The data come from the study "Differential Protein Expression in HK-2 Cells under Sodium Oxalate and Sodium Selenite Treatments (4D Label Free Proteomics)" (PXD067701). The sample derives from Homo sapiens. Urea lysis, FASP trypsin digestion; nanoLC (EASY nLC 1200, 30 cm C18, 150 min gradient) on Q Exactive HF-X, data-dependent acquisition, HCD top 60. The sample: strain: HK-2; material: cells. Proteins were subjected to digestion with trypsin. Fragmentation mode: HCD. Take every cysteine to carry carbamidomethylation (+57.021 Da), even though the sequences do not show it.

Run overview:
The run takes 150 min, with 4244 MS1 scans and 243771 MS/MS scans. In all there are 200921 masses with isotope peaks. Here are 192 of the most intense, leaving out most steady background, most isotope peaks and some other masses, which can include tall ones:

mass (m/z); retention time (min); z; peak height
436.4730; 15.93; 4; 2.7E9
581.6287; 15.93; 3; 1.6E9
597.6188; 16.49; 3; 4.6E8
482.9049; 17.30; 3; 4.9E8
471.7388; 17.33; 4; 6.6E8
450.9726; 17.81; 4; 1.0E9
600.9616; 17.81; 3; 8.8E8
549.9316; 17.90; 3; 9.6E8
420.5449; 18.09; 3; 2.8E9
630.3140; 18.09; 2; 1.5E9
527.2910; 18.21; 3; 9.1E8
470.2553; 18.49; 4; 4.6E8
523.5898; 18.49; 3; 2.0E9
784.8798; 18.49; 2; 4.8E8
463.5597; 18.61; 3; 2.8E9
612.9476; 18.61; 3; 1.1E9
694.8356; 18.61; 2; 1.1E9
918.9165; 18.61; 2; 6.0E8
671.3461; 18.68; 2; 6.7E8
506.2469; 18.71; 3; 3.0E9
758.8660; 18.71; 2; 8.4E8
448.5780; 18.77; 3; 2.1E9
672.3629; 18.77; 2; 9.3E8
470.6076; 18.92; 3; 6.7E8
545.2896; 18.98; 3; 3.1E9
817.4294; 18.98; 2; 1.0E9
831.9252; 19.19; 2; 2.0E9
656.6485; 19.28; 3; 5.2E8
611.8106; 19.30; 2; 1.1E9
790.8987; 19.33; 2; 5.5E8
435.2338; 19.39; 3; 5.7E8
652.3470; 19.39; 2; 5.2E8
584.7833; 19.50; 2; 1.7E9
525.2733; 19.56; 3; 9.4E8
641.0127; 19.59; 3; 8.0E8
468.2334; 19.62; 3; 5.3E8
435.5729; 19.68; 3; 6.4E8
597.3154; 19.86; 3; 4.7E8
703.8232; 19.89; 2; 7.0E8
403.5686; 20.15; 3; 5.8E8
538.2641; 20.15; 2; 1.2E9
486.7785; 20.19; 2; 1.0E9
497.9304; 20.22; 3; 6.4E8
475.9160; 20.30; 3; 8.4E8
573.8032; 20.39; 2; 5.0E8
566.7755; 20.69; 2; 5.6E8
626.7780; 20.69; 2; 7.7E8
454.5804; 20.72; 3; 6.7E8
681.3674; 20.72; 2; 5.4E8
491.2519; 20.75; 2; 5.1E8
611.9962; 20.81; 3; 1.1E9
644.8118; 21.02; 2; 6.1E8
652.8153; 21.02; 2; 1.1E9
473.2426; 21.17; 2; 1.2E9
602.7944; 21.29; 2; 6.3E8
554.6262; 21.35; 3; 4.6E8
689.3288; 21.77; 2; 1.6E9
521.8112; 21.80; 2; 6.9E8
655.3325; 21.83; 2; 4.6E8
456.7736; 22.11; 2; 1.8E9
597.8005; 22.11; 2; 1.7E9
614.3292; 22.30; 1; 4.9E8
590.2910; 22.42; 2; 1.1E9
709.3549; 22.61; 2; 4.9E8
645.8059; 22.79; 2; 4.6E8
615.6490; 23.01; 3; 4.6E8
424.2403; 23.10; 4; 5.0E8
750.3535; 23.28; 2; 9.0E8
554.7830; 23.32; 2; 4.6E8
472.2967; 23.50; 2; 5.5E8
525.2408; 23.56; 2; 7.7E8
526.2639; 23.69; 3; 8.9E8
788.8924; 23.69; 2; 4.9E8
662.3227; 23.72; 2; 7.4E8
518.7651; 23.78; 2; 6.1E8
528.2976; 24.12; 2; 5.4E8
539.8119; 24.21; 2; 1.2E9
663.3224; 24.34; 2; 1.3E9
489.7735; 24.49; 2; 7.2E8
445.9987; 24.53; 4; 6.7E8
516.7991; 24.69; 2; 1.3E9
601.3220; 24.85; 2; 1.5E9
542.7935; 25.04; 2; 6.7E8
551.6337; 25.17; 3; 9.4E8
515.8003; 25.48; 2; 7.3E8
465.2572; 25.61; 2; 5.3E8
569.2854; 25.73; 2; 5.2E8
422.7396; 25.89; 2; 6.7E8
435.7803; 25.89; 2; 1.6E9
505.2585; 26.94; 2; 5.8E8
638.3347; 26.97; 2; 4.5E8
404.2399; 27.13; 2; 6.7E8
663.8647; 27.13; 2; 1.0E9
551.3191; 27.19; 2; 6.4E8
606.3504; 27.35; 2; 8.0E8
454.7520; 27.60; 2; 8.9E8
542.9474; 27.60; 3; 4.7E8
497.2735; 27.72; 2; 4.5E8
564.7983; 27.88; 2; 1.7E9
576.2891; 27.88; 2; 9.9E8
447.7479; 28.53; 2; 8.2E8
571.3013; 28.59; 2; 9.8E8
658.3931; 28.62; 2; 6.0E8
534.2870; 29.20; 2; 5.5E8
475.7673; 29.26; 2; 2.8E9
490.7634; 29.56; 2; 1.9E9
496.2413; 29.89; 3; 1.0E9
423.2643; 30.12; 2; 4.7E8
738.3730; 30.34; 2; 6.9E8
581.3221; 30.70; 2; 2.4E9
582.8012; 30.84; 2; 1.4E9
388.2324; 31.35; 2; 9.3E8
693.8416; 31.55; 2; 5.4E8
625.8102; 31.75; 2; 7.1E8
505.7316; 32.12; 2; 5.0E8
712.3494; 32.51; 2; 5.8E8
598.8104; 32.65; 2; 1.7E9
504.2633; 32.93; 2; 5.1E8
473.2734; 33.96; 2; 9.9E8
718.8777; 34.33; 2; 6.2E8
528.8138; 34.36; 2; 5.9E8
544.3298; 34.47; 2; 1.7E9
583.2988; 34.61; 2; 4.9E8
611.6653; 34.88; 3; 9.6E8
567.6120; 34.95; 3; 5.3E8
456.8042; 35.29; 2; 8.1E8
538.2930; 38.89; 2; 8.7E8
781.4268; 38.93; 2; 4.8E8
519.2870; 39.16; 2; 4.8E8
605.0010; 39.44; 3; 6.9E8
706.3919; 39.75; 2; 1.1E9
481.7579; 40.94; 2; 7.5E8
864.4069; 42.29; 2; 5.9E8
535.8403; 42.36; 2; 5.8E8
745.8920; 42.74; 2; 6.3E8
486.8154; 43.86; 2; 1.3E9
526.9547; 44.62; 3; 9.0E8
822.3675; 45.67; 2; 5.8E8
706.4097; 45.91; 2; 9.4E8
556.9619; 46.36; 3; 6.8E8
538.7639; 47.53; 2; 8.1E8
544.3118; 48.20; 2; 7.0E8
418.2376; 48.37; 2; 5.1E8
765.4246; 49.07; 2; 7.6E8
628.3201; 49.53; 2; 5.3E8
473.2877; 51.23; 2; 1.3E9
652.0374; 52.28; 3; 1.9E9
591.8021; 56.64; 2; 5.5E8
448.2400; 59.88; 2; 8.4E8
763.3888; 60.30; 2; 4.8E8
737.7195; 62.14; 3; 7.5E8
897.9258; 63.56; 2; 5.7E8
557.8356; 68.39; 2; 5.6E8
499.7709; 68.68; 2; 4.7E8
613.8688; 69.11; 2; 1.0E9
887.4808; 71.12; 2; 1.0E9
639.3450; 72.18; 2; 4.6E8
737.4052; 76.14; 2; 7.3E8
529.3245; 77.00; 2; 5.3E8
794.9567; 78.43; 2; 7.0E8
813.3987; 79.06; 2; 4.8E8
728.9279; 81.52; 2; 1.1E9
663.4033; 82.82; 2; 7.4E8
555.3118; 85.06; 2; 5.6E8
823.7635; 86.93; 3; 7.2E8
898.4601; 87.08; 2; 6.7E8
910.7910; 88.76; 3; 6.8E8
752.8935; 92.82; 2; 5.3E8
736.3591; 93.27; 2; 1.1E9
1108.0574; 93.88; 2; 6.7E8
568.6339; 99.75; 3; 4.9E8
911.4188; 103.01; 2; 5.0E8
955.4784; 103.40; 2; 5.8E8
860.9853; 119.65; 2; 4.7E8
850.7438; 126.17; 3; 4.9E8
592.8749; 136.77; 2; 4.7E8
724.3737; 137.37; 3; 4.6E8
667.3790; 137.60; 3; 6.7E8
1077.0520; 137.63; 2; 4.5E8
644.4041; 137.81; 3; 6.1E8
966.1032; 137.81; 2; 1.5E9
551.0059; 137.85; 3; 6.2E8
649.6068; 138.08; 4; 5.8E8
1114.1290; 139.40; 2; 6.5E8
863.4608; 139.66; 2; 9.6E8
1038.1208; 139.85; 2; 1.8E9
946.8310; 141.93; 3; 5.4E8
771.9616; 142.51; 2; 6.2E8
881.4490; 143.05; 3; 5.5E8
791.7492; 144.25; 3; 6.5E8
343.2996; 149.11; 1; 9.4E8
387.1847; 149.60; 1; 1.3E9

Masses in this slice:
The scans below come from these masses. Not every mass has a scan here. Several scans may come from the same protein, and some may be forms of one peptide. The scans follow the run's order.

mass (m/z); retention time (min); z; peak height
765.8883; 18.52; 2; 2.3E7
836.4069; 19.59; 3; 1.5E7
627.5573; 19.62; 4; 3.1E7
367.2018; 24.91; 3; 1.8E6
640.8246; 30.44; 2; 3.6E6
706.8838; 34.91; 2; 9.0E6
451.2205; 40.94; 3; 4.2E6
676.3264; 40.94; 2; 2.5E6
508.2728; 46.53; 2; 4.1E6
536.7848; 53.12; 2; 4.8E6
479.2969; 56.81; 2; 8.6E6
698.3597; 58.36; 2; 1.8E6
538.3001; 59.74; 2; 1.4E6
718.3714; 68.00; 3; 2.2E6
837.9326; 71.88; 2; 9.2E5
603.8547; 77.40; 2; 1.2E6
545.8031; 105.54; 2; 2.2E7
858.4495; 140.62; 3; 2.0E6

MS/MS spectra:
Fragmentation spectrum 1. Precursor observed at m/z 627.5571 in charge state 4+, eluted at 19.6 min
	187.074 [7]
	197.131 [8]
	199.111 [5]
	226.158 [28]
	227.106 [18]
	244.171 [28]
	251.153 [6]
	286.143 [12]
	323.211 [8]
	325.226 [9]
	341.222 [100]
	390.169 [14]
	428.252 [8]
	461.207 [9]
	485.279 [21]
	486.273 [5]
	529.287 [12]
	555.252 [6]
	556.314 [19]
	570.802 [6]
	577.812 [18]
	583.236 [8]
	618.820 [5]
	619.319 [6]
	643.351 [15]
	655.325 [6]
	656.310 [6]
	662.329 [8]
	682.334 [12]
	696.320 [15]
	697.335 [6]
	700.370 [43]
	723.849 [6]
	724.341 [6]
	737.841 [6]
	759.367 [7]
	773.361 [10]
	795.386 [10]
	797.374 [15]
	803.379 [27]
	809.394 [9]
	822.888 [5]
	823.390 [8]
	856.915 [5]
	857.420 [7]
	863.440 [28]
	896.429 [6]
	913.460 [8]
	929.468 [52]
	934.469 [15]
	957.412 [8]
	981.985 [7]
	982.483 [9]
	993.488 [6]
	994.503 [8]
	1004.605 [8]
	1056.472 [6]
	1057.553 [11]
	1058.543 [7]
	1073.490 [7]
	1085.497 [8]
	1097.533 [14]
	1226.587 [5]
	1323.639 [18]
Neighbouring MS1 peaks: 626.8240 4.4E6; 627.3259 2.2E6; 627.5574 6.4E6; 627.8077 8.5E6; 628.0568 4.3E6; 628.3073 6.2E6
Suggested sequence: VGEVCHITCKPEYAYGSAGSPPK
Certainty: very strong, 99%
Source protein: Peptidyl-prolyl cis-trans isomerase FKBP4 (FKBP4, Q02790)
Labelled peaks:
* 187.074 = internal-GE
* 199.111 = internal-PE-CO
* 226.158 = y2-H2O
* 227.106 = internal-PE
* 244.171 = y2
* 251.153 = internal-HI
* 286.143 = b3
* 323.211 = y3-H2O
* 341.222 = y3
* 390.169 = internal-PEY
* 428.252 = y4
* 461.207 = internal-PEYA
* 485.279 = y5
* 556.314 = y6
* 643.351 = y7
* 662.329 = y13++
* 697.335 = b12-NH3++
* 700.370 = y8
* 795.386 = b7
* 797.374 = y15-H2O++
* 803.379 = y22+++
* 822.888 = b14++
* 823.390 = b14++ 13C
* 856.915 = y16++
* 857.420 = y16++ 13C
* 863.440 = y9
* 896.429 = b8
* 913.460 = y17++
* 934.469 = y10
* 981.985 = y18++
* 982.483 = y18++ 13C
* 1056.472 = b9
* 1097.533 = y11
* 1226.587 = y12
* 1323.639 = y13

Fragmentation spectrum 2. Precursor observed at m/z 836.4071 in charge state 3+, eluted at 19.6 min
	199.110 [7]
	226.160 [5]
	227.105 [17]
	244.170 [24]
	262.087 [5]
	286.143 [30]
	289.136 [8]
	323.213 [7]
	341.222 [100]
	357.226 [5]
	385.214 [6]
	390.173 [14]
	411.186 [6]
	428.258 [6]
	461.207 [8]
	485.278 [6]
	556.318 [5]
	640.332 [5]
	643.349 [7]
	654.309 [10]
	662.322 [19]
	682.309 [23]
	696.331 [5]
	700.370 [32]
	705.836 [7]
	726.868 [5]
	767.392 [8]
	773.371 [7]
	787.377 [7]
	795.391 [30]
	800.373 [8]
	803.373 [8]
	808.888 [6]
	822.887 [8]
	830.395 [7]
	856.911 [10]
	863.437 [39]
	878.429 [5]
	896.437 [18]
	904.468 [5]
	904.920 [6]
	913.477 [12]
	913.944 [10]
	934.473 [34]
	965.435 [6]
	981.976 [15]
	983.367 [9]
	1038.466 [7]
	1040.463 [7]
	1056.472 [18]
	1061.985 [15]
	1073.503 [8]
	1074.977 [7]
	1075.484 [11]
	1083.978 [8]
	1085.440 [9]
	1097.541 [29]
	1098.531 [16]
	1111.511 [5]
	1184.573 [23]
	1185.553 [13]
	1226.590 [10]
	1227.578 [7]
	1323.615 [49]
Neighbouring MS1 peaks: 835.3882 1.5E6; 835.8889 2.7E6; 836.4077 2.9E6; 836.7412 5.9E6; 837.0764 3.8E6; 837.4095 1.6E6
Same neutral mass as scan 1, at another charge and at about the same time. The peaks in common include scan 1's y9, y10, y11, y12, y13, y13++, y16++ and y18++.
Suggested sequence: VGEVCHITCKPEYAYGSAGSPPK
Certainty: very strong, 99%
Source protein: Peptidyl-prolyl cis-trans isomerase FKBP4 (FKBP4, Q02790)
Labelled peaks:
* 199.110 = internal-PE-CO
* 226.160 = y2-H2O
* 227.105 = internal-PE
* 244.170 = y2
* 262.087 = internal-TC
* 286.143 = b3
* 289.136 = internal-CK
* 323.213 = y3-H2O
* 341.222 = y3
* 385.214 = b4
* 390.173 = internal-PEY
* 411.186 = internal-CHI
* 428.258 = y4
* 461.207 = internal-PEYA
* 485.278 = y5
* 556.318 = y6
* 643.349 = y7
* 654.309 = a6
* 662.322 = y13++
* 682.309 = b6
* 700.370 = y8
* 705.836 = b12++
* 767.392 = a7
* 787.377 = b13++
* 795.391 = b7
* 822.887 = b14++
* 830.395 = precursor-H2O+++
* 856.911 = y16++
* 863.437 = y9
* 878.429 = b8-H2O
* 896.437 = b8
* 934.473 = y10
* 981.976 = y18++
* 1038.466 = b9-H2O
* 1040.463 = b19++
* 1056.472 = b9
* 1061.985 = y19++
* 1074.977 = b20-H2O++
* 1075.484 = b20-NH3++
* 1083.978 = b20++
* 1097.541 = y11
* 1184.573 = b10
* 1226.590 = y12
* 1323.615 = y13

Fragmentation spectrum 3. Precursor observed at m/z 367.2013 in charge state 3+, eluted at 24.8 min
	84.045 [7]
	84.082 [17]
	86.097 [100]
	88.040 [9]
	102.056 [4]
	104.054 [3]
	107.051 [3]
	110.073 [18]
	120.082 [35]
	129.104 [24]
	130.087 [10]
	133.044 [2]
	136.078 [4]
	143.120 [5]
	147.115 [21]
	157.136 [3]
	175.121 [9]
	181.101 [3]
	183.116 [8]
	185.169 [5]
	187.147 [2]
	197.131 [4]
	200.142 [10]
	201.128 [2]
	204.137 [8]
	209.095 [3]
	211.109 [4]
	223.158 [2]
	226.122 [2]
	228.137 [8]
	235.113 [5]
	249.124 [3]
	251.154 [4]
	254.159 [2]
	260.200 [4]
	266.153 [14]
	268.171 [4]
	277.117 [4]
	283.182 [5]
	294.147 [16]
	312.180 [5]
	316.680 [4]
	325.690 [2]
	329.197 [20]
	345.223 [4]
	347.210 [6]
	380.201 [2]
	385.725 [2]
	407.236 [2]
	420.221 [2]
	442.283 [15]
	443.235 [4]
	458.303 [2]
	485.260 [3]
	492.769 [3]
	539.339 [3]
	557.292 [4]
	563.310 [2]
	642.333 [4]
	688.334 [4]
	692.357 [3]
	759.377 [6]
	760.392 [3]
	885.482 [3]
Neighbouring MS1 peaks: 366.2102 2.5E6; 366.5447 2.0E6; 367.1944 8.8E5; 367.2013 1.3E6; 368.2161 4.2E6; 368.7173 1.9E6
Suggested sequence: LNLAMCHLK
Certainty: very strong, 99%
Source protein: Peptidyl-prolyl cis-trans isomerase FKBP4 (FKBP4, Q02790)
Labelled peaks:
* 84.082 = Imm-K-NH3
* 86.097 = Imm-L/I
* 104.054 = Imm-M
* 110.073 = Imm-H
* 129.104 = y1-H2O
* 130.087 = y1-NH3
* 133.044 = Imm-C(cam)
* 147.115 = y1
* 200.142 = a2
* 211.109 = b2-NH3
* 228.137 = b2
* 260.200 = y2
* 557.292 = y4
* 688.334 = y5
* 759.377 = y6

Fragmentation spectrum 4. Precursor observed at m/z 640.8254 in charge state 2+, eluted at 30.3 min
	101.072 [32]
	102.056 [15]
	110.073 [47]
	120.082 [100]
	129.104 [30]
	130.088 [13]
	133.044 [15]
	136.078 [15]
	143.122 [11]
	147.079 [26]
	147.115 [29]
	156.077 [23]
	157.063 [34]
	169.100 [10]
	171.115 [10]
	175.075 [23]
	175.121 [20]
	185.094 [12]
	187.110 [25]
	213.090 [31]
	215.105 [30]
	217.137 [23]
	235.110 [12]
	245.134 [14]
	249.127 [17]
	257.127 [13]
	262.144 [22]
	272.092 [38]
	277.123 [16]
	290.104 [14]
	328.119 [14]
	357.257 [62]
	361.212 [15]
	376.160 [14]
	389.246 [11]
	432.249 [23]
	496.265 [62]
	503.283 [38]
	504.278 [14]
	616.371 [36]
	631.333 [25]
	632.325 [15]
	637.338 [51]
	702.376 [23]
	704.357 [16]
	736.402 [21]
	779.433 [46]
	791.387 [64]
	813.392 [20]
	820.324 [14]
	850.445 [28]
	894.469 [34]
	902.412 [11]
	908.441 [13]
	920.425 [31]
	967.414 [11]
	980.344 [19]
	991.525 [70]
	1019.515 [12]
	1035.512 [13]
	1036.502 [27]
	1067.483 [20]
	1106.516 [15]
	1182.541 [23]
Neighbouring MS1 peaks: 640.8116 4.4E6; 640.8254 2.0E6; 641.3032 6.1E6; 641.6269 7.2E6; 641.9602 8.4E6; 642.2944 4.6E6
Suggested sequence: GTSGQNVSDIFR
Certainty: moderate, 65%
Source protein: DNA polymerase delta subunit 2 (POLD2, P49005), if the peptide is right
Labelled peaks:
* 101.072 = Imm-Q
* 120.082 = Imm-F
* 175.121 = y1
* 637.338 = y5
* 736.402 = y6
* 850.445 = y7
* 1035.512 = y9
* 1106.516 = b11

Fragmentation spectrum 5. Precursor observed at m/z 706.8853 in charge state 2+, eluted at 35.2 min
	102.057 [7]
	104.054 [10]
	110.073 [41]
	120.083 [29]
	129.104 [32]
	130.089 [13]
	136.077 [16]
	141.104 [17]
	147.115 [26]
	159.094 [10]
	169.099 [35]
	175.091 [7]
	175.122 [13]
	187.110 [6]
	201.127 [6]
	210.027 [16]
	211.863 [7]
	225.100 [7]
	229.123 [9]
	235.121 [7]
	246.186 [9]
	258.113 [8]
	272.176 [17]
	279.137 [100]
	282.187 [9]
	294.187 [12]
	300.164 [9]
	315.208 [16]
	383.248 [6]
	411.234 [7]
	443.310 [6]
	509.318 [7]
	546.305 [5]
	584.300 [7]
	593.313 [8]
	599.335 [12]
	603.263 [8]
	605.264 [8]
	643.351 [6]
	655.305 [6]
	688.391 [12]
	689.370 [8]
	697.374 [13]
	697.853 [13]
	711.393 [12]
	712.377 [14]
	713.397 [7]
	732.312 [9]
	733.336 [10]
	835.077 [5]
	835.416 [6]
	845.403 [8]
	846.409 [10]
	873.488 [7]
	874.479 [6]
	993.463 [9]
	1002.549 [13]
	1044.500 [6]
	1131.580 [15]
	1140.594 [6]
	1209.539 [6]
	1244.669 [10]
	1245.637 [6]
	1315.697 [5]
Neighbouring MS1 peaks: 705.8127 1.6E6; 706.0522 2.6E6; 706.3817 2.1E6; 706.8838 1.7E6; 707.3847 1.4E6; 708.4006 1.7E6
Suggested sequence: PALEEDVIYHVK
Certainty: very strong, 99%
Source protein: E3 ubiquitin-protein ligase UHRF1 (UHRF1, Q96T88)
Labelled peaks:
* 102.057 = Imm-E
* 110.073 = Imm-H
* 129.104 = y1-H2O
* 130.089 = y1-NH3
* 136.077 = Imm-Y
* 141.104 = a2
* 147.115 = y1
* 169.099 = b2
* 246.186 = y2
* 282.187 = b3
* 383.248 = y3
* 411.234 = b4
* 546.305 = y4
* 584.300 = b10++
* 655.305 = b6
* 873.488 = y7
* 1002.549 = y8
* 1131.580 = y9
* 1244.669 = y10
* 1315.697 = y11

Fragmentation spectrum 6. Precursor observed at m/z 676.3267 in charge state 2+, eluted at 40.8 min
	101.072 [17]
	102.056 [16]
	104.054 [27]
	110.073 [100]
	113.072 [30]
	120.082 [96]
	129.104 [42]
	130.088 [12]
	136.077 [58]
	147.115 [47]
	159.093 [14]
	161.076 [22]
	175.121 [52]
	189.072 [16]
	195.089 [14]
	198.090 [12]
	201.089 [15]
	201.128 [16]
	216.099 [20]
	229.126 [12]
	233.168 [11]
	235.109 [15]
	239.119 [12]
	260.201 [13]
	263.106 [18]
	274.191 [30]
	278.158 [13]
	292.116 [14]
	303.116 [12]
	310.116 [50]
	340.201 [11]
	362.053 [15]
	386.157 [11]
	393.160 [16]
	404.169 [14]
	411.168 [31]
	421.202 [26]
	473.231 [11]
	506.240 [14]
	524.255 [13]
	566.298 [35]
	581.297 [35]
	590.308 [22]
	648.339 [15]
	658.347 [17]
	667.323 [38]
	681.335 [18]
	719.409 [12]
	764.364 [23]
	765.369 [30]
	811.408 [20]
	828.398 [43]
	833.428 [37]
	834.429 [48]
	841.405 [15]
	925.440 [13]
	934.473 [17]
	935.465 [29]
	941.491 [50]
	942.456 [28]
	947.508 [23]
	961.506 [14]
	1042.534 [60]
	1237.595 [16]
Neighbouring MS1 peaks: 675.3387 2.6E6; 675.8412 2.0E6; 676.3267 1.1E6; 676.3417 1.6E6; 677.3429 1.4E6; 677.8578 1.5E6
Suggested sequence: DGHTLFDYEVR
Certainty: very strong, 99%
Source protein: E3 ubiquitin-protein ligase UHRF1 (UHRF1, Q96T88)
Labelled peaks:
* 102.056 = Imm-E
* 110.073 = Imm-H
* 120.082 = Imm-F
* 136.077 = Imm-Y
* 175.121 = y1
* 195.089 = internal-GH
* 235.109 = internal-FD-CO
* 239.119 = internal-HT
* 263.106 = internal-FD
* 274.191 = y2
* 310.116 = b3
* 393.160 = b4-H2O
* 411.168 = b4
* 506.240 = b5-H2O
* 524.255 = b5
* 566.298 = y4
* 581.297 = y9-H2O++
* 590.308 = y9++
* 667.323 = precursor-H2O++
* 681.335 = y5
* 828.398 = y6
* 941.491 = y7
* 1042.534 = y8

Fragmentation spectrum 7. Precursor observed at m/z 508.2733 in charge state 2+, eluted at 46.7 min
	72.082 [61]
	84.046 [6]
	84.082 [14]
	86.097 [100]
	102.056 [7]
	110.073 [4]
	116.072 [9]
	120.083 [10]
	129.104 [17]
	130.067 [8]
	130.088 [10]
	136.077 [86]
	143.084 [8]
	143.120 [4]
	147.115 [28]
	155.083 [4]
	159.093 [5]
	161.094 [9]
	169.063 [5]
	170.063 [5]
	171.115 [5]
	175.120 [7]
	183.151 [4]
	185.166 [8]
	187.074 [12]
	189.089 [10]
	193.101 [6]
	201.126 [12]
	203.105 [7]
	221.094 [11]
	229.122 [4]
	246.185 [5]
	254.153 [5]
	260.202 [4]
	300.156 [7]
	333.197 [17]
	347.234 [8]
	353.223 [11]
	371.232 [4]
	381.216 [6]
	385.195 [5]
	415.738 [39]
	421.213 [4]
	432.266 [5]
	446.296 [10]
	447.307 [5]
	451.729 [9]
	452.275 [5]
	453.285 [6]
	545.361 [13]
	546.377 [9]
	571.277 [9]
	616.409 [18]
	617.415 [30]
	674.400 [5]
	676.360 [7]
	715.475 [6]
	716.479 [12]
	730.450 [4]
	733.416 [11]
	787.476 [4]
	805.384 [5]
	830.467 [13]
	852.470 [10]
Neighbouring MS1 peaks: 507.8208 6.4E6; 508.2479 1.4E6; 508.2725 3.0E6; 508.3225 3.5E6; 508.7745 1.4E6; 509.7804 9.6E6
Suggested sequence: YGSYLVWK
Certainty: moderate, 75%
Source protein: Translocator protein (TSPO, P30536), if the peptide is right
Labelled peaks:
* 72.082 = Imm-V
* 84.082 = Imm-K-NH3
* 86.097 = Imm-L/I
* 129.104 = y1-H2O
* 130.088 = y1-NH3
* 136.077 = Imm-Y
* 147.115 = y1
* 159.093 = Imm-W
* 193.101 = a2
* 221.094 = b2
* 333.197 = y2
* 421.213 = internal-GSYL
* 432.266 = y3
* 852.470 = y7

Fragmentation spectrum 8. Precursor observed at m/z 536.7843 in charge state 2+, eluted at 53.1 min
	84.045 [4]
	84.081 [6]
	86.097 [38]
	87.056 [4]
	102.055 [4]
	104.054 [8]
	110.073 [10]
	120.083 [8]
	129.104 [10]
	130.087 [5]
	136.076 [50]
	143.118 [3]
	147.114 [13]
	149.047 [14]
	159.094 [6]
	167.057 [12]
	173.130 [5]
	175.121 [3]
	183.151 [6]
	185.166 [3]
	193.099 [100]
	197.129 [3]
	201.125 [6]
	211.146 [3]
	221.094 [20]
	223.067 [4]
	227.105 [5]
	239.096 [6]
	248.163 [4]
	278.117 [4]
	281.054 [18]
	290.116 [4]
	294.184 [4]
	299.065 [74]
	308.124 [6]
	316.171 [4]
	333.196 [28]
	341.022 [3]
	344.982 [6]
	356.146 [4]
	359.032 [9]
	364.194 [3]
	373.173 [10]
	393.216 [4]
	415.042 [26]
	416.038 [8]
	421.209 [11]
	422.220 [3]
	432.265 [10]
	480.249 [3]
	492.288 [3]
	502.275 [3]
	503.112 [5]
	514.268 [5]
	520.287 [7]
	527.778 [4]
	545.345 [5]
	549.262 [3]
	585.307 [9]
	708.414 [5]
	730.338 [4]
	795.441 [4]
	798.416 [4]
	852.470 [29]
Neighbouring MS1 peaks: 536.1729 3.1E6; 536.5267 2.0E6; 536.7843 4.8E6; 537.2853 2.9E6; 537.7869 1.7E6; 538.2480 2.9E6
Suggested sequence: GYGSYLVWK
Certainty: very strong, 99%
Source protein: Translocator protein (TSPO, P30536)
Labelled peaks:
* 84.081 = Imm-K-NH3
* 86.097 = Imm-L/I
* 129.104 = y1-H2O
* 130.087 = y1-NH3
* 136.076 = Imm-Y
* 147.114 = y1
* 159.094 = Imm-W
* 193.099 = a2
* 221.094 = b2
* 278.117 = b3
* 316.171 = y2-NH3
* 333.196 = y2
* 421.209 = internal-GSYL
* 432.265 = y3
* 527.778 = precursor-H2O++
* 545.345 = y4
* 708.414 = y5
* 795.441 = y6
* 852.470 = y7

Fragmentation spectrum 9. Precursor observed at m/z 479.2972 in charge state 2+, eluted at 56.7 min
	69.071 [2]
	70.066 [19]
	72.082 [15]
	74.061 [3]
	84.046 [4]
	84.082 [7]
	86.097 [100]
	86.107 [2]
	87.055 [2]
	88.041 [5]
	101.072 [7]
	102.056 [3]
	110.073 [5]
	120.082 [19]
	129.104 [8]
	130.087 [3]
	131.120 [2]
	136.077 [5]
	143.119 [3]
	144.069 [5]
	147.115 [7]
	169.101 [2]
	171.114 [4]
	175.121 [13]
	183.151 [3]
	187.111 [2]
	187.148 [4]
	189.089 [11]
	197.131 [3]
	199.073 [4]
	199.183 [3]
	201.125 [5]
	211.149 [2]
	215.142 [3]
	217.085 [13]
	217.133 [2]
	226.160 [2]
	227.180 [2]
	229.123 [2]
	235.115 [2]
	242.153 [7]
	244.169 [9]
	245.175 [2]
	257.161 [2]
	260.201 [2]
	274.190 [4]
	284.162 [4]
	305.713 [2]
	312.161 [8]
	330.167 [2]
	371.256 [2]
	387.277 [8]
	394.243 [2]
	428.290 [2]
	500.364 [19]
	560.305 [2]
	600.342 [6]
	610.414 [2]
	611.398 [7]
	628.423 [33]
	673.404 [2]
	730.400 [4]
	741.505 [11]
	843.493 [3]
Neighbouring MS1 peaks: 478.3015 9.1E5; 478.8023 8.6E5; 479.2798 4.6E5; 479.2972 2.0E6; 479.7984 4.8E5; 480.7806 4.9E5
Suggested sequence: DTIQLLVR
Certainty: very strong, 99%
Source protein: E3 ubiquitin-protein ligase UHRF1 (UHRF1, Q96T88)
Labelled peaks:
* 72.082 = Imm-V
* 74.061 = Imm-T
* 84.046 = Imm-Q-NH3
* 86.097 = Imm-L/I
* 88.041 = a1
* 101.072 = Imm-Q
* 175.121 = y1
* 187.148 = internal-TI-CO
* 189.089 = a2
* 197.131 = internal-TI-H2O
* 199.073 = b2-H2O
* 199.183 = internal-LL-CO
* 215.142 = internal-TI
* 217.085 = b2
* 227.180 = internal-LL
* 242.153 = internal-IQ
* 257.161 = y2-NH3
* 274.190 = y2
* 312.161 = b3-H2O
* 330.167 = b3
* 371.256 = y6++
* 387.277 = y3
* 500.364 = y4
* 611.398 = y5-NH3
* 628.423 = y5
* 741.505 = y6

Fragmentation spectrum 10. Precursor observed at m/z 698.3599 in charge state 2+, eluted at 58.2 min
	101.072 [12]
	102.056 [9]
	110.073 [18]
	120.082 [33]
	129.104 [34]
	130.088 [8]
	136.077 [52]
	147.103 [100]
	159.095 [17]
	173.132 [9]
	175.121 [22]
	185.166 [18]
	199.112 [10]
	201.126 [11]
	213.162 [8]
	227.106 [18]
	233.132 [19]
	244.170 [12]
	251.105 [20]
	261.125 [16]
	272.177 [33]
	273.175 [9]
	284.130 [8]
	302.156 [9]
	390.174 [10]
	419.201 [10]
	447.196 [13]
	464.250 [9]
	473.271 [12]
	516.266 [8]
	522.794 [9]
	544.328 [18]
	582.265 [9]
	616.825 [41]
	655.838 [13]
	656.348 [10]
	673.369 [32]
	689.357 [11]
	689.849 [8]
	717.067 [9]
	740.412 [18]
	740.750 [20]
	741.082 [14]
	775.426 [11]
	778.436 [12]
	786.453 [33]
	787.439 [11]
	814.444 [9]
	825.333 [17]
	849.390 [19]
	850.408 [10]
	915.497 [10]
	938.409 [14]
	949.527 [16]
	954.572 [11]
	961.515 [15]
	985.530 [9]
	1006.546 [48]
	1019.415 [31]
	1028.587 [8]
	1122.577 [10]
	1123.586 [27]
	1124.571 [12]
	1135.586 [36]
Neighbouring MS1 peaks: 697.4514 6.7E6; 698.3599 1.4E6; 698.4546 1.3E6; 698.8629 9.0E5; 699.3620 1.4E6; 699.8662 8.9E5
Suggested sequence: YPEGYLEALANR
Certainty: very strong, 99%
Source protein: E3 ubiquitin-protein ligase UHRF1 (UHRF1, Q96T88)
Labelled peaks:
* 102.056 = Imm-E
* 136.077 = Imm-Y
* 175.121 = y1
* 233.132 = a2
* 261.125 = b2
* 390.174 = b3
* 447.196 = b4
* 544.328 = y5
* 616.825 = y11++
* 656.348 = y6-NH3
* 673.369 = y6
* 689.357 = precursor-H2O++
* 689.849 = precursor-NH3++
* 786.453 = y7
* 949.527 = y8
* 1006.546 = y9
* 1135.586 = y10

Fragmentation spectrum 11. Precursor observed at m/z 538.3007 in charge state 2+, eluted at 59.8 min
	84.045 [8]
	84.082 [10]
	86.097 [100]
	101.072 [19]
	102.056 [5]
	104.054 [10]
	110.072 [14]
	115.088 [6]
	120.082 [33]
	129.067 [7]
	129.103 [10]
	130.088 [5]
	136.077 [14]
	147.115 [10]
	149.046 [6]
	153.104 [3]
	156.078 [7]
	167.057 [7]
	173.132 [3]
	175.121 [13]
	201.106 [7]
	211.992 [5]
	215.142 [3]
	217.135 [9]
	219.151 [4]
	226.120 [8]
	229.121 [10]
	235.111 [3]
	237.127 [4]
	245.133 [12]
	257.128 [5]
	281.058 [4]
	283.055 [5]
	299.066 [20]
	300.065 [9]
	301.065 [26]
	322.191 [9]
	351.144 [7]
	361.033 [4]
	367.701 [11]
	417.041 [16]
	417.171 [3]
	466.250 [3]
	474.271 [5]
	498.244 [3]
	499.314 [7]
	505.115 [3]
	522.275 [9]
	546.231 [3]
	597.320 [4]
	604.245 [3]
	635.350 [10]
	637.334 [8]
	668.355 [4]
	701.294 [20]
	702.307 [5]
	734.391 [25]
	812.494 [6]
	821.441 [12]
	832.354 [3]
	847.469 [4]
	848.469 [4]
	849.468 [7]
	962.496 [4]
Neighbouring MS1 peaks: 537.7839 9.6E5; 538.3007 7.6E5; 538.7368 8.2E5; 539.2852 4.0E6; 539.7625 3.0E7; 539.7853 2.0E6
Suggested sequence: LDLPYGLER
Certainty: very strong, 99%
Source protein: Peptidyl-prolyl cis-trans isomerase FKBP4 (FKBP4, Q02790)
Labelled peaks:
* 84.045 = Imm-E-H2O
* 86.097 = Imm-L/I
* 102.056 = Imm-E
* 136.077 = Imm-Y
* 175.121 = y1
* 229.121 = b2
* 367.701 = y6++
* 474.271 = y4
* 637.334 = y5
* 734.391 = y6
* 847.469 = y7
* 962.496 = y8

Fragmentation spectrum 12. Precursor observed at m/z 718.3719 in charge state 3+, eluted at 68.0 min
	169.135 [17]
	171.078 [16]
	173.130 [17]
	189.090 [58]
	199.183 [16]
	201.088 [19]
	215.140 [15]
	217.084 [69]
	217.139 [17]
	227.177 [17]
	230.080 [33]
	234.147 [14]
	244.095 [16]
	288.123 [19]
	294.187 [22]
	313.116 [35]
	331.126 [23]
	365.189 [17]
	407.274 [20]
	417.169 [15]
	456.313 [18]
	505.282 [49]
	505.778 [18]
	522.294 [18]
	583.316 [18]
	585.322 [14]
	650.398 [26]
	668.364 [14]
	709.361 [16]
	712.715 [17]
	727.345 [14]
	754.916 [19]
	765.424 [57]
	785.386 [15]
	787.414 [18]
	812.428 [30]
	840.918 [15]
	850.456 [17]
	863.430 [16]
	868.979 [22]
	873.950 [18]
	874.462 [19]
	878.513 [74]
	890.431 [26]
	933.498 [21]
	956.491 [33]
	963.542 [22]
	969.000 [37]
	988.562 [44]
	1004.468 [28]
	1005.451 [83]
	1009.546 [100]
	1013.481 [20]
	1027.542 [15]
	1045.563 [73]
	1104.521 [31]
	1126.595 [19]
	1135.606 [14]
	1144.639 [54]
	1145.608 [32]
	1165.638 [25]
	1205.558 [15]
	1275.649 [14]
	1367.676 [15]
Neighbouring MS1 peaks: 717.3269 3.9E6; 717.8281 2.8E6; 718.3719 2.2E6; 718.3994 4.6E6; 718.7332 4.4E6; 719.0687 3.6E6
Suggested sequence: SEAEIDMELFHQNHLIVK
Certainty: strong, 90%
Source protein: Nuclear factor of activated T-cells 5 (NFAT5, O94916)
Labelled peaks:
* 189.090 = a2
* 217.084 = b2
* 288.123 = b3
* 417.169 = b4
* 754.916 = y12++
* 812.428 = y13++
* 868.979 = y14++
* 933.498 = y15++
* 969.000 = y16++
* 988.562 = y8

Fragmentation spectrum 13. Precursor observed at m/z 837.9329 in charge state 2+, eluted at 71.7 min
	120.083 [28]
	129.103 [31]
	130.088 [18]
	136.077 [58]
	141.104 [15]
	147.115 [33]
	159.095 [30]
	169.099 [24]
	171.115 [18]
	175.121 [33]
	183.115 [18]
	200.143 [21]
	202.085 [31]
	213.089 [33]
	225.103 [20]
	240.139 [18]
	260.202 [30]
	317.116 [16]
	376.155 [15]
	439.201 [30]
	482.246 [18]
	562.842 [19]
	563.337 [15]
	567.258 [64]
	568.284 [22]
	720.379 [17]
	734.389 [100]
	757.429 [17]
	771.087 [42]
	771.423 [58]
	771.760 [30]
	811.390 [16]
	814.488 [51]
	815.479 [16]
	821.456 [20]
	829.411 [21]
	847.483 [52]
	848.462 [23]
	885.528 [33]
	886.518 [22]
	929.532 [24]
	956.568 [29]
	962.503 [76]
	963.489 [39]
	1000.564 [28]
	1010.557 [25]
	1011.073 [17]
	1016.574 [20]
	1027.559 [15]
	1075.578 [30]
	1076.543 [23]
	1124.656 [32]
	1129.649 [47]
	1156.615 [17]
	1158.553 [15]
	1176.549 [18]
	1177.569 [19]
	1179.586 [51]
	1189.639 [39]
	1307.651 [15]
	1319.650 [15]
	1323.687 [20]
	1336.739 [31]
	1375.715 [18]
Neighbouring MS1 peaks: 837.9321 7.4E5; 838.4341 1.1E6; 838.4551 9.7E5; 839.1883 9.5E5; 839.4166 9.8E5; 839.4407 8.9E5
Against scan 11, this peptide measures about 599.26 Da heavier. The peaks in common include that scan's y1, y6, y7 and y8.
Suggested sequence: IGEGENLDLPYGLER
Certainty: very strong, 99%
Source protein: Peptidyl-prolyl cis-trans isomerase FKBP4 (FKBP4, Q02790)
Labelled peaks:
* 136.077 = Imm-Y
* 171.115 = b2
* 175.121 = y1
* 734.389 = y6
* 829.411 = precursor-NH3++
* 847.483 = y7
* 962.503 = y8
* 1075.578 = y9
* 1189.639 = y10
* 1375.715 = y12

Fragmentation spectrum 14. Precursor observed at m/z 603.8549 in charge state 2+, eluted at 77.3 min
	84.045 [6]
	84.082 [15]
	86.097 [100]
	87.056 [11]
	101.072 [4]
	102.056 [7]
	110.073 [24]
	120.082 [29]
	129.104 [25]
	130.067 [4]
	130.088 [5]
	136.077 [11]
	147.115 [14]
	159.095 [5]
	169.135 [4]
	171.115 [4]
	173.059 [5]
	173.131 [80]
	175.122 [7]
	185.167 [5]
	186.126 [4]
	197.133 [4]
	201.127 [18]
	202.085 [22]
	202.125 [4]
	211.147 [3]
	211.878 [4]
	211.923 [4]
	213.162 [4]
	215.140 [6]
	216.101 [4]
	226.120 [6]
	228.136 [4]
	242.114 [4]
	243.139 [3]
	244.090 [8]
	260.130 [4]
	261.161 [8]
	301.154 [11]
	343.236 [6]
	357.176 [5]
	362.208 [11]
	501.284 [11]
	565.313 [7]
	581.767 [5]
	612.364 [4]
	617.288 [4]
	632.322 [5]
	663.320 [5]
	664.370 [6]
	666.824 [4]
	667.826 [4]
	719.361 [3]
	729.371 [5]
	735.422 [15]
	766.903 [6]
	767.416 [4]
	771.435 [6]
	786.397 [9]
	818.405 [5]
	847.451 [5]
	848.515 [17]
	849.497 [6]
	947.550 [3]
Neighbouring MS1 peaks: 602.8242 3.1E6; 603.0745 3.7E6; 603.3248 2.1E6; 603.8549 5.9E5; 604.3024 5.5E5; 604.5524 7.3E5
Suggested sequence: TGTVLAVFGSVR
Certainty: moderate, 80%
Source protein: DNA polymerase delta subunit 2 (POLD2, P49005), if the peptide is right
Labelled peaks:
* 86.097 = Imm-L/I
* 120.082 = Imm-F
* 175.122 = y1
* 242.114 = b3-H2O
* 260.130 = b3
* 565.313 = y5
* 664.370 = y6
* 735.422 = y7
* 771.435 = b8-H2O
* 848.515 = y8
* 947.550 = y9

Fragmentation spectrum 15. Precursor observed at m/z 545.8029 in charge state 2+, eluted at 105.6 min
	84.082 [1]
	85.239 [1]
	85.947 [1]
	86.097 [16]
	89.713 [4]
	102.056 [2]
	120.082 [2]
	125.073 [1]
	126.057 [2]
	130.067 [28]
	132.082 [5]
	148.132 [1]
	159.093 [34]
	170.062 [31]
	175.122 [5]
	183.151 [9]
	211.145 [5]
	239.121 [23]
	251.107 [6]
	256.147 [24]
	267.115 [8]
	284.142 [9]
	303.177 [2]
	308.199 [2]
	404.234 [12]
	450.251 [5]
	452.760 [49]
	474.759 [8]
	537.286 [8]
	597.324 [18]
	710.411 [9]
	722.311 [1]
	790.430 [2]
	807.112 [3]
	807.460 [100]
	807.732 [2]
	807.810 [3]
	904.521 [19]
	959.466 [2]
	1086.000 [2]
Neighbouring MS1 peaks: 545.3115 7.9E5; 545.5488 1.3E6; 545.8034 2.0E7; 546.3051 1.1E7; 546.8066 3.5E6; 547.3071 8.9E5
Suggested sequence: WPPIFFGAR
Certainty: very strong, 99%
Source protein: Translocator protein (TSPO, P30536)
Labelled peaks:
* 86.097 = Imm-L/I
* 120.082 = Imm-F
* 159.093 = Imm-W
* 175.122 = y1
* 183.151 = internal-PI-CO
* 211.145 = internal-PI
* 256.147 = a2
* 284.142 = b2
* 303.177 = y3
* 308.199 = internal-PPI
* 404.234 = y7++
* 450.251 = y4
* 452.760 = y8++
* 537.286 = precursor-NH3++
* 597.324 = y5
* 710.411 = y6
* 790.430 = y7-NH3
* 807.460 = y7
* 904.521 = y8

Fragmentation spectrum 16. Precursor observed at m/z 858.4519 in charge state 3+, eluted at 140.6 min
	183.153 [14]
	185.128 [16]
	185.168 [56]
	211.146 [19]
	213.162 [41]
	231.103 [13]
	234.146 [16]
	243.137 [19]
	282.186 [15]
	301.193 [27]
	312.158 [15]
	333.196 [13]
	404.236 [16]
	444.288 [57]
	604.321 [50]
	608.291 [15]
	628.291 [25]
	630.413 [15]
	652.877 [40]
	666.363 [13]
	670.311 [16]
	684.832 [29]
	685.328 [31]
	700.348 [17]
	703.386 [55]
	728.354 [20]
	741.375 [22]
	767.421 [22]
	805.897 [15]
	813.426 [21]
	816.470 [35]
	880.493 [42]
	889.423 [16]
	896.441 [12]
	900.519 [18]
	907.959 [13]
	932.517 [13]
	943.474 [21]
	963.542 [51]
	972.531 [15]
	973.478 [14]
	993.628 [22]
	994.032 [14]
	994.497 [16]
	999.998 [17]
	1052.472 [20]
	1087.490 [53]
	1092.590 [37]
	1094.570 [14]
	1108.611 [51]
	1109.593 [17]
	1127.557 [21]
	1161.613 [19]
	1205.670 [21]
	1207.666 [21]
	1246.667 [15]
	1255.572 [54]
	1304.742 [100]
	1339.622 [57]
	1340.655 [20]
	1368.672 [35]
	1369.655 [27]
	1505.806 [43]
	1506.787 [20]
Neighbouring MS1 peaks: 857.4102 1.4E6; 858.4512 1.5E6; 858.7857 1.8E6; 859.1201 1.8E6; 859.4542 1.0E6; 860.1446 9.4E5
Suggested sequence: TEEPPRDFDPALLEFLVCPLSK
Certainty: strong, 90%
Source protein: Protein preY, mitochondrial (PYURF, Q96I23)
Labelled peaks:
* 231.103 = b2
* 234.146 = y2
* 282.186 = internal-PAL
* 444.288 = y4
* 604.321 = y5
* 628.291 = b11++
* 684.832 = b12++
* 685.328 = b12++ 13C
* 703.386 = y6
* 741.375 = b13++
* 805.897 = b14++
* 816.470 = y7
* 963.542 = y8
* 1087.490 = b9
* 1092.590 = y9
* 1205.670 = y10
* 1255.572 = b11
* 1340.655 = a12
* 1368.672 = b12

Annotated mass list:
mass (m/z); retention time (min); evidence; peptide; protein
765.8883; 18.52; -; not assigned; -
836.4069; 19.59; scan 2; VGEVCHITCKPEYAYGSAGSPPK; FKBP4
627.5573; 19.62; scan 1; VGEVCHITCKPEYAYGSAGSPPK; FKBP4
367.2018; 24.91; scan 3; LNLAMCHLK; FKBP4
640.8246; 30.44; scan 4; GTSGQNVSDIFR (uncertain); POLD2, if the peptide is right
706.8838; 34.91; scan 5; PALEEDVIYHVK; UHRF1
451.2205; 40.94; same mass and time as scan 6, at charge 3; DGHTLFDYEVR; UHRF1
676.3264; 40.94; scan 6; DGHTLFDYEVR; UHRF1
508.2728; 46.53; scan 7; YGSYLVWK (uncertain); TSPO, if the peptide is right
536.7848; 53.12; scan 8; GYGSYLVWK; TSPO
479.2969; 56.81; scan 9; DTIQLLVR; UHRF1
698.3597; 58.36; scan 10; YPEGYLEALANR; UHRF1
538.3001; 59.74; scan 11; LDLPYGLER; FKBP4
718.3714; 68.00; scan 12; SEAEIDMELFHQNHLIVK; NFAT5
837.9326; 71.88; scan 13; IGEGENLDLPYGLER; FKBP4
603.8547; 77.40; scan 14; TGTVLAVFGSVR (uncertain); POLD2, if the peptide is right
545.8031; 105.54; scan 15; WPPIFFGAR; TSPO
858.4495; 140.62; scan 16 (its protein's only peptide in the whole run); TEEPPRDFDPALLEFLVCPLSK; PYURF (rests on one peptide)

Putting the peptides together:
- Scans 1, 2, 3, 11 and 13: 4 peptides of Peptidyl-prolyl cis-trans isomerase FKBP4 (FKBP4, Q02790). These scans cover residues 99-121, 192-206 and 323-331 of its 459 residues.
- Scans 5, 6, 9 and 10: 4 peptides of E3 ubiquitin-protein ligase UHRF1 (UHRF1, Q96T88). These scans cover residues 54-64, 67-74, 176-187 and 607-618 of its 793 residues.
- Scans 8 and 15: 2 peptides of Translocator protein (TSPO, P30536). These scans cover residues 61-69 and 95-103 of its 169 residues. Scan 7 may belong here too.